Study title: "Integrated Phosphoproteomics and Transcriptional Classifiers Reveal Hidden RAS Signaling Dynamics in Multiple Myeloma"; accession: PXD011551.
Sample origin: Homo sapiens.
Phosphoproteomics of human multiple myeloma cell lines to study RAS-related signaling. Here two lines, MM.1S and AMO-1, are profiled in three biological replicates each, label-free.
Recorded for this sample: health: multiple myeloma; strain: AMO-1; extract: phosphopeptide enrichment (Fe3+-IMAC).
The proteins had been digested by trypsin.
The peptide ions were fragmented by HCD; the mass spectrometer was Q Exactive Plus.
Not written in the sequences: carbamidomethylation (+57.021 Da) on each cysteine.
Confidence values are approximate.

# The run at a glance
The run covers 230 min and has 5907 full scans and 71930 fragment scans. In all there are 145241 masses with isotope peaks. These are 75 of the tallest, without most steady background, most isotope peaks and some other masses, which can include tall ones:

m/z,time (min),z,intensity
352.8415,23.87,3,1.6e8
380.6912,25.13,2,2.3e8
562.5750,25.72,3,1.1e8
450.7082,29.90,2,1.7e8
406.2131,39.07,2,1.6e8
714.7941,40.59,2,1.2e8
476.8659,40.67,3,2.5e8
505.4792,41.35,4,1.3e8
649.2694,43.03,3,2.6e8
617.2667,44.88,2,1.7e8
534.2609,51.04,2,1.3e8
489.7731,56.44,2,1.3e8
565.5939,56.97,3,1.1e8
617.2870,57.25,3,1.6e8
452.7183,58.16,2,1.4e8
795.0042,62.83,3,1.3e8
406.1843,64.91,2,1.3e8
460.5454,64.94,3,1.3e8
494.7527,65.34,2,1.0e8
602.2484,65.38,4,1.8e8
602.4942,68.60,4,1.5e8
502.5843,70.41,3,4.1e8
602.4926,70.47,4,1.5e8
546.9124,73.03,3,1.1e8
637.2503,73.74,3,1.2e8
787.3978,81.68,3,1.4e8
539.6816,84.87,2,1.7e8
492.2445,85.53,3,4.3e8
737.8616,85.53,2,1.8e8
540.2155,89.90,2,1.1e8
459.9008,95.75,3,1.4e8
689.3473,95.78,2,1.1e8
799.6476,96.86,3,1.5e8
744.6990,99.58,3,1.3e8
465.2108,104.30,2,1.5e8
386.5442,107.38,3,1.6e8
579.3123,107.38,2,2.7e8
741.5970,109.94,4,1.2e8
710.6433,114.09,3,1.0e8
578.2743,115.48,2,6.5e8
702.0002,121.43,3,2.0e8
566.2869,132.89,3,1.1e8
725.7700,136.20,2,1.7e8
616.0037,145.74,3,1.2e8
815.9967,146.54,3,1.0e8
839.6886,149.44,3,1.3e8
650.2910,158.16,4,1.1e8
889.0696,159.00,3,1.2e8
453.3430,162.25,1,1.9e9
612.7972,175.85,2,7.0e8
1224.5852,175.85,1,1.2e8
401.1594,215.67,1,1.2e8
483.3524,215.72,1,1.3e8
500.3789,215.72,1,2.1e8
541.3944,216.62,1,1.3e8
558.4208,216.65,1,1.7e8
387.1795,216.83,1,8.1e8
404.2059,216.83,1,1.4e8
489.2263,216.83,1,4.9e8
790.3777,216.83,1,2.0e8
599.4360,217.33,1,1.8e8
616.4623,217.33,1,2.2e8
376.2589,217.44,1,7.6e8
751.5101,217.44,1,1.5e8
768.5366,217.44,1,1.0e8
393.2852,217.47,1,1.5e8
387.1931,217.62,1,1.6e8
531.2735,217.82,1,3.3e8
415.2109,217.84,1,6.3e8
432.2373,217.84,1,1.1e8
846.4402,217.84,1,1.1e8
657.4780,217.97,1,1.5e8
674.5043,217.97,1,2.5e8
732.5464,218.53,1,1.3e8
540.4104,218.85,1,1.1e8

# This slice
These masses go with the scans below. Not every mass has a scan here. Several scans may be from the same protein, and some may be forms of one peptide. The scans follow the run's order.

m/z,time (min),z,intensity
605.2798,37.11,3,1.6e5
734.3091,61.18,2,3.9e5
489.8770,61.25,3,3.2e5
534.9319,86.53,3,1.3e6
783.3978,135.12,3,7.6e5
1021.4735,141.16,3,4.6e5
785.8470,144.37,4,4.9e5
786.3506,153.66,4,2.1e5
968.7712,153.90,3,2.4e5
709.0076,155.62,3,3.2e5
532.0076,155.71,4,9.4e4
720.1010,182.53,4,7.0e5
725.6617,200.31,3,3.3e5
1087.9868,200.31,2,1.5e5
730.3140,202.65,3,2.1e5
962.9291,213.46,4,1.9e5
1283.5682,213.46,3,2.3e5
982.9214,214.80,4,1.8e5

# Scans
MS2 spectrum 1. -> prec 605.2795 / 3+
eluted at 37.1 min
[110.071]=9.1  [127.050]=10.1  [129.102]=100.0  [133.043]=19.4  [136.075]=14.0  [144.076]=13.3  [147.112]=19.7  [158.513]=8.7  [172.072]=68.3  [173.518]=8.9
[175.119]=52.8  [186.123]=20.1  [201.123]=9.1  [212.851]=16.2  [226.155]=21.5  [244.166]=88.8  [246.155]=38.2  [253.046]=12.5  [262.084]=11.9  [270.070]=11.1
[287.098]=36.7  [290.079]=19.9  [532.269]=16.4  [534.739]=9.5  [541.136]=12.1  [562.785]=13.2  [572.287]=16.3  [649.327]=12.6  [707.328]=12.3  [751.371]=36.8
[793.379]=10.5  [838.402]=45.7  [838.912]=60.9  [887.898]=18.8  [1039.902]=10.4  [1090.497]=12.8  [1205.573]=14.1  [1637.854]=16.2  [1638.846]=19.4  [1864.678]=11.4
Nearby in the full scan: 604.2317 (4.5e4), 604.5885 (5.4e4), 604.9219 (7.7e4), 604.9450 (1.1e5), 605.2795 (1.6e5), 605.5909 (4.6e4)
Leading candidate: NGDICETSGKPKTT[Phospho]PK as its M+1 isotope 0.70; alternatively NGDICETSGKPKT[Phospho]TPK as its M+1 isotope 0.15
These differ only in where the modification sits.
Ions assigned (best match): y1-H2O at 129.102 | y2 at 244.166 | b2 at 172.072 | y6 at 751.371 | b3 at 287.098 | y2-H2O at 226.155 | y1 at 147.112 | imm C(cam) at 133.043 | precursor-H3PO4+++ at 572.287 | a2 at 144.076 | y10++ at 562.785 | y12++ at 707.328 | b3-NH3 at 270.070

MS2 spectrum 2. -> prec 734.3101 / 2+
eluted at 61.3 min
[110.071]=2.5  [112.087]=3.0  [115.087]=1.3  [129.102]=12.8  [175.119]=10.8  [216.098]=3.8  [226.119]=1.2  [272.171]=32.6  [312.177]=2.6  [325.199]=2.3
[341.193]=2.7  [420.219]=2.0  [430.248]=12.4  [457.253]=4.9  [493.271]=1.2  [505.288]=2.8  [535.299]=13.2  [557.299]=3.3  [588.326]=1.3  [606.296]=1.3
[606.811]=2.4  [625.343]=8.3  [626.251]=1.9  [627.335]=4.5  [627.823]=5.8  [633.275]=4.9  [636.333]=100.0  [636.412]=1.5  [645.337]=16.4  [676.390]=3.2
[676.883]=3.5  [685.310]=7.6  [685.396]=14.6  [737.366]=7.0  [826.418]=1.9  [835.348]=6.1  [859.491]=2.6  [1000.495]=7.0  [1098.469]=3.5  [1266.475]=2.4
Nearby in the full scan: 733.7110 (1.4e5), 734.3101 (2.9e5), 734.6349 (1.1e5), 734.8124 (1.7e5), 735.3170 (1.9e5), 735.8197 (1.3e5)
Leading candidate: SAGAGS[Phospho]PARPPS[Phospho]PR 0.98
Ions assigned: y2 at 272.171 | y5-H3PO4 at 535.299 | y8-H3PO4++ at 430.248 | y1 at 175.119 | b9-H3PO4 at 737.366 | b9 at 835.348 | y5 at 633.275 | b3 at 216.098 | b12-H3PO4 at 1098.469 | imm R-NH3 at 112.087 | y3-H3PO4 at 341.193 | y8-H3PO4 at 859.491 | internal-PAR at 325.199

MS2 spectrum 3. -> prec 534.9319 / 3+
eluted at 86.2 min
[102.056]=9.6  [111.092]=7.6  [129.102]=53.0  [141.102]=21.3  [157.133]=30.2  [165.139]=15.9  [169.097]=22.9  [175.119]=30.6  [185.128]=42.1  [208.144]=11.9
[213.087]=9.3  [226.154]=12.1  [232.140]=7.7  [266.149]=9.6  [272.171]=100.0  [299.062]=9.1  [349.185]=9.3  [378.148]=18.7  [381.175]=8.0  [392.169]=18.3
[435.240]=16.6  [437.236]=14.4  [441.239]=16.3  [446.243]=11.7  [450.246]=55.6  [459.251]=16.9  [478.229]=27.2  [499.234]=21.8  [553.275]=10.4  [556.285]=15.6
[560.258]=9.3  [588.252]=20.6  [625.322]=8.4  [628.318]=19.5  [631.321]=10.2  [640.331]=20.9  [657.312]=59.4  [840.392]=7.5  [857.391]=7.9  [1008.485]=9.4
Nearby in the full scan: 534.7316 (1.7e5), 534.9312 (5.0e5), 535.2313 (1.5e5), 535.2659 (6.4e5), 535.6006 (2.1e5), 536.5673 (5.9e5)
Leading candidate: KPPAPDPFARSS[Phospho]PR 0.80; alternatively KPPAPDPFARS[Phospho]SPR 0.10
These differ only in where the modification sits.
Ions assigned (best match): y2 at 272.171 | b12-H2O++ at 657.312 | y8-H3PO4++ at 450.246 | y1 at 175.119 | internal-PPAPD at 478.229 | y8++ at 499.234 | y12-H3PO4++ at 640.331 | y10-H3PO4++ at 556.285 | b2 at 226.154 | b2-H2O at 208.144 | internal-PPA at 266.149 | internal-PAPD at 381.175

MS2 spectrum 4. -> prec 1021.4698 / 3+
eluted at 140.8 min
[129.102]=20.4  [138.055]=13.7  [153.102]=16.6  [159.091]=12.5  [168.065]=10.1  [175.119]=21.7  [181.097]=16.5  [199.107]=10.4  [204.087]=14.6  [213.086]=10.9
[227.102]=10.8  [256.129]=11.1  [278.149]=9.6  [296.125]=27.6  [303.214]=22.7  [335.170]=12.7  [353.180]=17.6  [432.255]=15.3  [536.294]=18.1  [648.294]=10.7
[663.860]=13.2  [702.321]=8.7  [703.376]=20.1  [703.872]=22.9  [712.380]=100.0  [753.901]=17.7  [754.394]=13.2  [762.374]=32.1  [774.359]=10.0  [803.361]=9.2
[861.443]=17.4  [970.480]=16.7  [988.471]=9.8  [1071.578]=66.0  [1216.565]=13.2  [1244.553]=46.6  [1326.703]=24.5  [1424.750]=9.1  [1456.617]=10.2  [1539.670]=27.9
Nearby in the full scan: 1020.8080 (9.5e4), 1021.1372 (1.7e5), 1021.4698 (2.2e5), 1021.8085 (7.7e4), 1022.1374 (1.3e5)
Leading candidate: WEETRTPESQPDT[Phospho]PPGTPLVSQDEKR as its M+2 isotope 0.90
Ions assigned: y13++ at 712.380 | y9 at 1071.578 | b10 at 1244.553 | y6 at 762.374 | b13-H3PO4 at 1539.670 | y12 at 1326.703 | y13-NH3++ at 703.872 | y2 at 303.214 | y1 at 175.119 | y13-H2O++ at 703.376 | y9++ at 536.294 | y14-H3PO4++ at 753.901 | internal-PPGT at 353.180 | y7 at 861.443 | internal-TP-H2O at 181.097 | y3 at 432.255 | y12++ at 663.860 | a10 at 1216.565 | imm W at 159.091 | internal-PGT at 256.129 | internal-PD at 213.086 | internal-PE at 227.102 | internal-TP at 199.107 | b12 at 1456.617 | b6 at 803.361 | b5 at 702.321

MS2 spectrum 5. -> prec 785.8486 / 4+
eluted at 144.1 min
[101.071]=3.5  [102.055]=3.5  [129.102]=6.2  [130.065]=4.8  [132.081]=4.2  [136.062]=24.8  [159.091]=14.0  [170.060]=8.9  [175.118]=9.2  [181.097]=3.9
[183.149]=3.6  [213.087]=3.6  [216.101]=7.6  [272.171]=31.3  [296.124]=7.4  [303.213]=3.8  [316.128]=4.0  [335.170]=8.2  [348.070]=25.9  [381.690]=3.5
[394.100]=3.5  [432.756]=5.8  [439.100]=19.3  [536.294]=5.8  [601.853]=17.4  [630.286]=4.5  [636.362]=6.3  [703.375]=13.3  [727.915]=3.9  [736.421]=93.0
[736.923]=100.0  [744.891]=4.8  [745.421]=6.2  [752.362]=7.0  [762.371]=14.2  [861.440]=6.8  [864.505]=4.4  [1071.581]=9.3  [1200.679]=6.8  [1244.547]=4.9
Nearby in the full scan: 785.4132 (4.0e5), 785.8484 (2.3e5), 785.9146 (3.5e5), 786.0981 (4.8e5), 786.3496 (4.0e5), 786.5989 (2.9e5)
Leading candidate: WEETRTPESQPDT[Phospho]PPGT[Phospho]PLVSQDEKR 0.75; alternatively WEETRT[Phospho]PESQPDTPPGT[Phospho]PLVSQDEKR 0.10
These differ only in where the modification sits.
Ions assigned (best match): y6 at 762.371 | imm W at 159.091 | y13-H3PO4++ at 703.375 | y9 at 1071.581 | y1 at 175.118 | y13++ at 752.362 | y7 at 861.440 | y9++ at 536.294 | b10 at 1244.547 | b2 at 316.128 | y2 at 303.213 | y6++ at 381.690 | imm Q at 101.071 | imm E at 102.055

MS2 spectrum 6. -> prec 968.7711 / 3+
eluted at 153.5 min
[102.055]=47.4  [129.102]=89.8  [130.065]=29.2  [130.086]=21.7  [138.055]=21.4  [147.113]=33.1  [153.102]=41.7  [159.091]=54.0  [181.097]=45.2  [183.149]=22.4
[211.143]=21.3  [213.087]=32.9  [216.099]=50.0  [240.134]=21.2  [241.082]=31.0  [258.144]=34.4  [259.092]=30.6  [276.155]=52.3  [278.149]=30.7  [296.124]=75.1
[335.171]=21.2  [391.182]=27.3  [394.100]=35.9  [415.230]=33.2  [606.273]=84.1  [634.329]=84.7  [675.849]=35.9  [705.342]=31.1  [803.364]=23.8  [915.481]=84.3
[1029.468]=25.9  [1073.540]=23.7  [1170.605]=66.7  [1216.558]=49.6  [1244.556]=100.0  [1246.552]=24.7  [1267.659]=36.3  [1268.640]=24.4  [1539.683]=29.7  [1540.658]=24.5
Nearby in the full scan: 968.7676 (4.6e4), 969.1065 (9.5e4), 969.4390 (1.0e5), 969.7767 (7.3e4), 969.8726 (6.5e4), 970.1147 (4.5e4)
Leading candidate: WEETRTPESQPDT[Phospho]PPGTPLVSQDEK 0.95
Ions assigned: b10 at 1244.556 | y1-H2O at 129.102 | y12++ at 634.329 | y8 at 915.481 | y5 at 606.273 | y11 at 1170.605 | imm W at 159.091 | y2 at 276.155 | internal-SQ at 216.099 | a10 at 1216.558 | imm E at 102.055 | y12 at 1267.659 | y13-H3PO4++ at 675.849 | internal-PDT[Phospho] at 394.100 | y2-H2O at 258.144 | y1 at 147.113 | internal-PD at 213.087 | y6 at 705.342 | internal-EE-H2O at 241.082 | internal-EE at 259.092 | b13-H3PO4 at 1539.683 | y3 at 391.182 | b8 at 1029.468 | b6 at 803.364 | y10 at 1073.540 | internal-PL-CO at 183.149 | y1-NH3 at 130.086 | internal-PL at 211.143

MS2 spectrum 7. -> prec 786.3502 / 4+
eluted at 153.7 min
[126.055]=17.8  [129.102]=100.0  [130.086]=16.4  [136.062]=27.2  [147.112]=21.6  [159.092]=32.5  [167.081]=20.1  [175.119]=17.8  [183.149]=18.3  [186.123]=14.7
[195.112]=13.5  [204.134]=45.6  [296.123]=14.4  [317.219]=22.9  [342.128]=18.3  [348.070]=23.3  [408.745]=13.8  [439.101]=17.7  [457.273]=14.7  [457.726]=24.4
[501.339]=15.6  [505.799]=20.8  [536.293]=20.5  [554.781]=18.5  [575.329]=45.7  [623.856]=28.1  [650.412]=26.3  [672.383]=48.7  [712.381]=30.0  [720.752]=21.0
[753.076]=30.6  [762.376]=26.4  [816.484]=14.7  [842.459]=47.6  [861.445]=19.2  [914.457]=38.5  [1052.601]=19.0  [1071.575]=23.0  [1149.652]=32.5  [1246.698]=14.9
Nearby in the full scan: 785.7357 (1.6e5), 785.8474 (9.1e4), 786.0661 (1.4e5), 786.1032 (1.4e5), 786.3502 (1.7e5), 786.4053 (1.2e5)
Leading candidate: WEETRT[Phospho]PESQPDT[Phospho]PPGTPLVSQDEKR as its M+2 isotope 0.20; alternatively WEETRTPES[Phospho]QPDT[Phospho]PPGTPLVSQDEKR as its M+2 isotope 0.10; alternatively WEETRT[Phospho]PES[Phospho]QPDTPPGTPLVSQDEKR as its M+2 isotope 0.10; alternatively WEET[Phospho]RTPESQPDT[Phospho]PPGTPLVSQDEKR as its M+2 isotope 0.05
These differ only in where the modification sits.
Ions assigned (best match): imm W at 159.092 | y13++ at 712.381 | y6 at 762.376 | y9 at 1071.575 | y9++ at 536.293 | y7 at 861.445 | y1 at 175.119

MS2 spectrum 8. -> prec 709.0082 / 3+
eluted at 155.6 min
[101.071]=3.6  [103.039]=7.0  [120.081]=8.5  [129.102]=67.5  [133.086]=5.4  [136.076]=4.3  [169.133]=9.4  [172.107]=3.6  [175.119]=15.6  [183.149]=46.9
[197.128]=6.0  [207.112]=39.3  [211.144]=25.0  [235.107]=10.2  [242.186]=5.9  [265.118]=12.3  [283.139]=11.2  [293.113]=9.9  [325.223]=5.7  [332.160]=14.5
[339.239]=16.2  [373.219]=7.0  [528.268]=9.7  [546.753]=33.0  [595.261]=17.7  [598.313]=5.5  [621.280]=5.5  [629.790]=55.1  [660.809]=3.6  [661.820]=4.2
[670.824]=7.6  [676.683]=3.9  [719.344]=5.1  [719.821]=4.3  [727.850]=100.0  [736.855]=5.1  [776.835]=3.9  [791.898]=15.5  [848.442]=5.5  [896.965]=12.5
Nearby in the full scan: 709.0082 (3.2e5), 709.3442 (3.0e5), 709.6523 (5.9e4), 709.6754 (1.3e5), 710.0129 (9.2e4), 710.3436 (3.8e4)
Leading candidate: SFPIKPVPS[Phospho]PSWSGSCRR 0.85
Ions assigned: y13-H3PO4++ at 727.850 | y11-H3PO4++ at 629.790 | internal-PI-CO at 183.149 | a2 at 207.112 | y9++ at 546.753 | internal-PI at 211.144 | internal-PIK at 339.239 | y1 at 175.119 | y14-H3PO4++ at 791.898 | b3 at 332.160 | y16-H3PO4++ at 896.965 | b2 at 235.107 | internal-PV-CO at 169.133 | imm F at 120.081 | internal-PV at 197.128 | internal-IK at 242.186 | internal-KPV at 325.223 | y15-H3PO4++ at 848.442 | b13-H2O++ at 736.855 | y13++ at 776.835

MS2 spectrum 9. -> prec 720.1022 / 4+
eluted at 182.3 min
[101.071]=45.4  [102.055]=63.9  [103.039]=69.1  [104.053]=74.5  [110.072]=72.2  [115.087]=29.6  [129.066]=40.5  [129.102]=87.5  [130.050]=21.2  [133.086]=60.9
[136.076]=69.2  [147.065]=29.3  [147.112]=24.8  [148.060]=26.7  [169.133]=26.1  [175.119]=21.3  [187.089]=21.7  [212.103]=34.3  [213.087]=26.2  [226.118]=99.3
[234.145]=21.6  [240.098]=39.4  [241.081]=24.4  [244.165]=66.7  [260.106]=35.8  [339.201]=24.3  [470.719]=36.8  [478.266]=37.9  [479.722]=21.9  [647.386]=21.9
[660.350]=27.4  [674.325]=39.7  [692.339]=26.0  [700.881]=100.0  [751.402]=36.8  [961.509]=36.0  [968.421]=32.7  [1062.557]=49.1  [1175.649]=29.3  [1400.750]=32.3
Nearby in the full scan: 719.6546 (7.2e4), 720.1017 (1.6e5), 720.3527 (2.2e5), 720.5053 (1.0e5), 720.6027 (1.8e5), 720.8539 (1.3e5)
Leading candidate: EQTLHT[Phospho]PVMMQTPQLTSTIMREPK 0.75; alternatively EQT[Phospho]LHTPVMMQTPQLTSTIMREPK 0.15
These differ only in where the modification sits.
Ions assigned (best match): y12++ at 700.881 | internal-PQ at 226.118 | y1-H2O at 129.102 | imm M at 104.053 | imm H at 110.072 | y2 at 244.165 | a1 at 102.055 | y9 at 1062.557 | imm Q at 101.071 | b2-H2O at 240.098 | y13++ at 751.402 | y8 at 961.509 | internal-MQ at 260.106 | b8-H2O at 968.421 | y12 at 1400.750 | y10 at 1175.649 | y5 at 660.350 | b6-H3PO4 at 692.339 | y1 at 147.112 | b2-NH3 at 241.081 | internal-PQL at 339.201

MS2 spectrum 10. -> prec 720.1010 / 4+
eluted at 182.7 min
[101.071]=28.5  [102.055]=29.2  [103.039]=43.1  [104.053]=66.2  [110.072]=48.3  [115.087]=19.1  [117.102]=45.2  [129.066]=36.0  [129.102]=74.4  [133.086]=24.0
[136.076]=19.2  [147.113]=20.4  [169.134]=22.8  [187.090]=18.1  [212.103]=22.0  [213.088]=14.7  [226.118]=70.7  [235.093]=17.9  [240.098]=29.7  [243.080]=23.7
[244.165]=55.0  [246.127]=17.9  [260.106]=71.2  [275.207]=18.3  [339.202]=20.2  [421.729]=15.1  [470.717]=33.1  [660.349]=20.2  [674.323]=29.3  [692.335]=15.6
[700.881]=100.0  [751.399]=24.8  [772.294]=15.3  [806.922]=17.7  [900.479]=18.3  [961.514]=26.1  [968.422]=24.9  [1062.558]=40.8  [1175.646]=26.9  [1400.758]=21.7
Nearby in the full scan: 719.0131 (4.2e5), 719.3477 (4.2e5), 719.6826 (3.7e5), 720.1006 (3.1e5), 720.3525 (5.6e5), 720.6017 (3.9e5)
Leading candidate: EQTLHT[Phospho]PVMMQTPQLTSTIMREPK 0.55; alternatively EQT[Phospho]LHTPVMMQTPQLTSTIMREPK 0.35
These differ only in where the modification sits.
Ions assigned (best match): y12++ at 700.881 | y1-H2O at 129.102 | internal-MQ at 260.106 | internal-PQ at 226.118 | imm M at 104.053 | y2 at 244.165 | imm H at 110.072 | y9 at 1062.558 | b2-H2O at 240.098 | a1 at 102.055 | imm Q at 101.071 | y10 at 1175.646 | y8 at 961.514 | b8-H2O at 968.422 | y13++ at 751.399 | y12 at 1400.758 | y1 at 147.113 | internal-PQL at 339.202 | y5 at 660.349 | y14-NH3++ at 806.922 | b6-H3PO4 at 692.335 | b6-H2O at 772.294

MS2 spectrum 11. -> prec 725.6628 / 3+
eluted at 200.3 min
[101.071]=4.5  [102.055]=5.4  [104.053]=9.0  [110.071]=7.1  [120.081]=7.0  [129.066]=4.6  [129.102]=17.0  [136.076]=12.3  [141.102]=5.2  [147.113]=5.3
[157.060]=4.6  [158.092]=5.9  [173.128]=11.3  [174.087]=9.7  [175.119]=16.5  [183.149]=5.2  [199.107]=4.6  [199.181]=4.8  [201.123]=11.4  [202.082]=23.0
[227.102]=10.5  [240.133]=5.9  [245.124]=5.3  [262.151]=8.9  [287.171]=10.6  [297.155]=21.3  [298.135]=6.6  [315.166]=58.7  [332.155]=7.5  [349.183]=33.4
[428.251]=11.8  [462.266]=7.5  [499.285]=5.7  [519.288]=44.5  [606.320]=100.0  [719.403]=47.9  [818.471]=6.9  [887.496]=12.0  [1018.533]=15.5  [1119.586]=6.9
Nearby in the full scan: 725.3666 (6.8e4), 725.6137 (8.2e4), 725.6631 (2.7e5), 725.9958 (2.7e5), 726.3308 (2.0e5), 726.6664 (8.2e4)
Leading candidate: NSLLAGGDDDTMS[Phospho]VISGISSR 0.98
Ions assigned: y6 at 606.320 | b3 at 315.166 | y7 at 719.403 | y5 at 519.288 | y3 at 349.183 | b2 at 202.082 | b3-H2O at 297.155 | y1 at 175.119 | y10-H3PO4 at 1018.533 | y9-H3PO4 at 887.496 | b4 at 428.251 | internal-SL at 201.123 | internal-SL-CO at 173.128 | a3 at 287.171 | a2 at 174.087 | imm M at 104.053 | y2 at 262.151 | y4 at 462.266 | y3-NH3 at 332.155 | y8 at 818.471 | y11-H3PO4 at 1119.586 | y1-NH3 at 158.092 | b5 at 499.285 | y2-NH3 at 245.124 | internal-AG at 129.066 | internal-AG-CO at 101.071

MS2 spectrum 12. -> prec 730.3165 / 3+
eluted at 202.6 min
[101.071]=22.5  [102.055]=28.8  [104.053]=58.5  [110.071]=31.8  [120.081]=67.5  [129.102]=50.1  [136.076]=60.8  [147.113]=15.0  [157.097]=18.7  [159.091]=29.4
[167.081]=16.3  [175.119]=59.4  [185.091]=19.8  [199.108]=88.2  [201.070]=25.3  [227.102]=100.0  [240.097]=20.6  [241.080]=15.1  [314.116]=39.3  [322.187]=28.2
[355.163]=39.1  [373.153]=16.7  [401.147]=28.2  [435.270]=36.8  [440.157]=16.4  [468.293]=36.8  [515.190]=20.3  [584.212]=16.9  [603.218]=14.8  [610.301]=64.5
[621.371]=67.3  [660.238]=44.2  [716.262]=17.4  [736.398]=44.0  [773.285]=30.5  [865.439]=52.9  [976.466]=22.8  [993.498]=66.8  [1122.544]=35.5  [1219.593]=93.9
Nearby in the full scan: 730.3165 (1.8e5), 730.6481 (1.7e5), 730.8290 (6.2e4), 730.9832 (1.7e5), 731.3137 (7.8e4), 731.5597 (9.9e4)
Leading candidate: [Acetyl]-AMS[Phospho]SGGSGGGVPEQEDSVLFR 0.85; alternatively [Acetyl]-AMSS[Phospho]GGSGGGVPEQEDSVLFR 0.10
These differ only in where the modification sits.
Ions assigned (best match): internal-PE at 227.102 | y10 at 1219.593 | internal-PE-CO at 199.108 | imm F at 120.081 | y5 at 621.371 | y8 at 993.498 | y10++ at 610.301 | y1 at 175.119 | imm M at 104.053 | y7 at 865.439 | internal-GV-CO at 129.102 | y6 at 736.398 | b3-H3PO4 at 314.116 | internal-PEQ at 355.163 | y3 at 435.270 | y9 at 1122.544 | b10-H3PO4 at 773.285 | imm E at 102.055 | b4-H3PO4 at 401.147 | y2 at 322.187 | y8-NH3 at 976.466 | imm Q at 101.071 | b6-H3PO4 at 515.190 | internal-GV at 157.097 | b9-H3PO4 at 716.262

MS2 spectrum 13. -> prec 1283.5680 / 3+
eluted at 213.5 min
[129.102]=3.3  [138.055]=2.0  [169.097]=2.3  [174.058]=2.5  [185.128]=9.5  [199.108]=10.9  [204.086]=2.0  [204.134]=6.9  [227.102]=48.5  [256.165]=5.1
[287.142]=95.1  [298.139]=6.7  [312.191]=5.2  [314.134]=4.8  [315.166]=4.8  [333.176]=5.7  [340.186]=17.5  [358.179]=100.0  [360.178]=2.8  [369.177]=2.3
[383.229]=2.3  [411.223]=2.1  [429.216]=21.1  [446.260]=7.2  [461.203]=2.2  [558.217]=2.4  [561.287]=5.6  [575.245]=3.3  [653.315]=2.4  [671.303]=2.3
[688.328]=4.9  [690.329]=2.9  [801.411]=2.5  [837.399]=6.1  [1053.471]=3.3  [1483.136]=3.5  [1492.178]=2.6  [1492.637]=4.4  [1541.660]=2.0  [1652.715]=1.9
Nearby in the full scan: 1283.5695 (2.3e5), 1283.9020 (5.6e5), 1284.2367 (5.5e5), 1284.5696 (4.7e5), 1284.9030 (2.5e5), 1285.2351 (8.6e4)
Leading candidate: [Acetyl]-MIAAPEIPTDFNLLQESETHFS[Phospho]SDTDFEDIEGK 0.30; alternatively [Acetyl]-MIAAPEIPTDFNLLQESETHFSS[Phospho]DTDFEDIEGK 0.30; alternatively [Acetyl]-MIAAPEIPTDFNLLQES[Phospho]ETHFSSDTDFEDIEGK 0.15; alternatively [Acetyl]-MIAAPEIPTDFNLLQESET[Phospho]HFSSDTDFEDIEGK 0.10
These differ only in where the modification sits.
Ions assigned (best match): b3 at 358.179 | b2 at 287.142 | internal-PE at 227.102 | b4 at 429.216 | internal-PEI at 340.186 | internal-PT at 199.108 | internal-IA at 185.128 | y4 at 446.260 | y2 at 204.134 | internal-APE at 298.139 | y7 at 837.399 | y3 at 333.176 | y5 at 561.287 | internal-IPT at 312.191 | internal-IAA at 256.165 | internal-PTDFNL at 688.328 | internal-PTD at 314.134 | y3-H2O at 315.166 | y9 at 1053.471 | y1-H2O at 129.102 | internal-PTDFN at 575.245 | y6 at 690.329 | b1 at 174.058 | internal-PEIPTD at 653.315 | internal-AAPE at 369.177 | internal-AP at 169.097 | internal-PTDF at 461.203 | internal-APEI at 411.223

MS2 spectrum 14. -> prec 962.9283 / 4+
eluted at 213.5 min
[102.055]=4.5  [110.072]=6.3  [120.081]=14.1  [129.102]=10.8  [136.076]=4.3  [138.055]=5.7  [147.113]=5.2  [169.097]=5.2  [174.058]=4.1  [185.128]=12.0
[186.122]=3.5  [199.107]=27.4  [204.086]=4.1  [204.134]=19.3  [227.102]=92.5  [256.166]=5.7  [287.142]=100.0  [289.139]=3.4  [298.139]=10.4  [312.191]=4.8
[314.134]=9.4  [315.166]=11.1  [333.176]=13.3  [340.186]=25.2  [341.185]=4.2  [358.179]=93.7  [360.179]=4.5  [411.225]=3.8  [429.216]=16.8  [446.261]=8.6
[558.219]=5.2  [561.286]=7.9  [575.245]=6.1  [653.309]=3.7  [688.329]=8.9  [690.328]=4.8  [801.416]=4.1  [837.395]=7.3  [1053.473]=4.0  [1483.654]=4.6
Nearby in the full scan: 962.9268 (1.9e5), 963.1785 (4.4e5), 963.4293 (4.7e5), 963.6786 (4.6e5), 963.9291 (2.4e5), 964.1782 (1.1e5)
Leading candidate: [Acetyl]-MIAAPEIPTDFNLLQESETHFS[Phospho]SDTDFEDIEGK 0.25; alternatively [Acetyl]-MIAAPEIPTDFNLLQESETHFSS[Phospho]DTDFEDIEGK 0.25; alternatively [Acetyl]-MIAAPEIPTDFNLLQES[Phospho]ETHFSSDTDFEDIEGK 0.20; alternatively [Acetyl]-MIAAPEIPTDFNLLQESET[Phospho]HFSSDTDFEDIEGK 0.10
These differ only in where the modification sits.
Ions assigned (best match): b2 at 287.142 | b3 at 358.179 | internal-PE at 227.102 | internal-PT at 199.107 | internal-PEI at 340.186 | y2 at 204.134 | b4 at 429.216 | imm F at 120.081 | y3 at 333.176 | internal-IA at 185.128 | y3-H2O at 315.166 | y1-H2O at 129.102 | internal-APE at 298.139 | internal-PTD at 314.134 | internal-PTDFNL at 688.329 | y4 at 446.261 | y5 at 561.286 | y7 at 837.395 | imm H at 110.072 | internal-PTDFN at 575.245 | internal-IAA at 256.166 | y1 at 147.113 | internal-AP at 169.097 | internal-IPT at 312.191 | y6 at 690.328 | imm E at 102.055 | b1 at 174.058 | y9 at 1053.473 | internal-APEI at 411.225 | internal-PEIPTD at 653.309 | y2-H2O at 186.122

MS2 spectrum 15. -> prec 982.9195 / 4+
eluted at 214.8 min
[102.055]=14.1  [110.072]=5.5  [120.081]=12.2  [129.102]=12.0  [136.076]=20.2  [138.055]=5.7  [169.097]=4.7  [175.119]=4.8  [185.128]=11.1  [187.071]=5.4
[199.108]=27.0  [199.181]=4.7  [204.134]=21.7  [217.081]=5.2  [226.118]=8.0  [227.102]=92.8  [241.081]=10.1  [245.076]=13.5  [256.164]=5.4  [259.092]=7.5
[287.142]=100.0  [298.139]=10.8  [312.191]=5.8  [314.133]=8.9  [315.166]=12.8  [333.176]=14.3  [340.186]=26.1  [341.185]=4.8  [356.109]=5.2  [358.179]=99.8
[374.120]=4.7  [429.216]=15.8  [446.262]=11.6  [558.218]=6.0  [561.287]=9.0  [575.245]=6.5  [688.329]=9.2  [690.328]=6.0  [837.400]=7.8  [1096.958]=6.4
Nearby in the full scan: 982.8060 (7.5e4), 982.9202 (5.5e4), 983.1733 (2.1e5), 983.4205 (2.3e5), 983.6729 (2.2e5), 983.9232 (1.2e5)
Leading candidate: [Acetyl]-MIAAPEIPTDFNLLQES[Phospho]ETHFSS[Phospho]DTDFEDIEGK 0.10; alternatively [Acetyl]-MIAAPEIPTDFNLLQES[Phospho]ETHFS[Phospho]SDTDFEDIEGK 0.10; alternatively [Acetyl]-MIAAPEIPTDFNLLQESETHFS[Phospho]S[Phospho]DTDFEDIEGK 0.10; alternatively [Acetyl]-MIAAPEIPTDFNLLQES[Phospho]ETHFSSDT[Phospho]DFEDIEGK 0.05
These differ only in where the modification sits.
Ions assigned (best match): b2 at 287.142 | b3 at 358.179 | internal-PE at 227.102 | internal-PT at 199.108 | internal-PEI at 340.186 | y2 at 204.134 | b4 at 429.216 | y3 at 333.176 | imm E at 102.055 | internal-ED at 245.076 | y3-H2O at 315.166 | imm F at 120.081 | y1-H2O at 129.102 | y4 at 446.262 | internal-IA at 185.128 | internal-APE at 298.139 | internal-PTDFNL at 688.329 | y5 at 561.287 | internal-PTD at 314.133 | y7 at 837.400 | internal-PTDFN at 575.245 | y6 at 690.328 | internal-IPT at 312.191 | imm H at 110.072 | internal-IAA at 256.164 | internal-EG at 187.071 | internal-TD at 217.081 | internal-AP at 169.097

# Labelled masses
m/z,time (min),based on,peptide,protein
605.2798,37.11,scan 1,NGDICETSGKPKTT[Phospho]PK as its M+1 isotope (site uncertain),SMN1
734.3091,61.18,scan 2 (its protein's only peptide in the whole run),SAGAGS[Phospho]PARPPS[Phospho]PR,LSM11 (rests on one peptide)
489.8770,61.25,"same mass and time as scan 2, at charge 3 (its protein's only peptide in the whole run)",SAGAGS[Phospho]PARPPS[Phospho]PR,LSM11 (rests on one peptide)
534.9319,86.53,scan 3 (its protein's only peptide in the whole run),KPPAPDPFARSS[Phospho]PR (site uncertain),ROCK2 (rests on one peptide)
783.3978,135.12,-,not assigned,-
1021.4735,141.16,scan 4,WEETRTPESQPDT[Phospho]PPGTPLVSQDEKR as its M+2 isotope,PNKP
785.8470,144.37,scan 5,WEETRTPESQPDT[Phospho]PPGT[Phospho]PLVSQDEKR (uncertain),"PNKP, if the peptide is right"
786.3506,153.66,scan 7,WEETRT[Phospho]PESQPDT[Phospho]PPGTPLVSQDEKR as its M+2 isotope (only a guess),"PNKP, if the peptide is right"
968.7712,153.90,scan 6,WEETRTPESQPDT[Phospho]PPGTPLVSQDEK,PNKP
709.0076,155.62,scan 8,SFPIKPVPS[Phospho]PSWSGSCRR,SENP1
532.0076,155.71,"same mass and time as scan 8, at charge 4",SFPIKPVPS[Phospho]PSWSGSCRR,SENP1
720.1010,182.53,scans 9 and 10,EQTLHT[Phospho]PVMMQTPQLTSTIMREPK (site uncertain),STAG2
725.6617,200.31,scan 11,NSLLAGGDDDTMS[Phospho]VISGISSR,STAG2
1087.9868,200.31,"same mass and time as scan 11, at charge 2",NSLLAGGDDDTMS[Phospho]VISGISSR,STAG2
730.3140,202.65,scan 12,[Acetyl]-AMS[Phospho]SGGSGGGVPEQEDSVLFR (site uncertain),SMN1
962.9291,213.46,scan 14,[Acetyl]-MIAAPEIPTDFNLLQESETHFS[Phospho]SDTDFEDIEGK (only a guess),"STAG2, if the peptide is right"
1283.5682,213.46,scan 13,[Acetyl]-MIAAPEIPTDFNLLQESETHFS[Phospho]SDTDFEDIEGK (site uncertain),STAG2
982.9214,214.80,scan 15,[Acetyl]-MIAAPEIPTDFNLLQES[Phospho]ETHFSS[Phospho]DTDFEDIEGK (only a guess),"STAG2, if the peptide is right"

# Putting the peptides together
- Scans 1 and 12: 2 peptides of Survival motor neuron protein (SMN1, Q16637). These scans cover residues 2-22 and 56-71 of its 294 residues.
- Scans 4 and 6: 2 peptides of Bifunctional polynucleotide phosphatase/kinase (PNKP, Q96T60). These scans cover residues 106-131 of its 521 residues. Scans 5 and 7 may belong here too.
- Scans 9, 10, 11 and 13: 3 peptides of Cohesin subunit SA-2 (STAG2, Q8N3U4). These scans cover residues 1-33, 1046-1066 and 1107-1130 of its 1231 residues. Scans 14 and 15 may belong here too.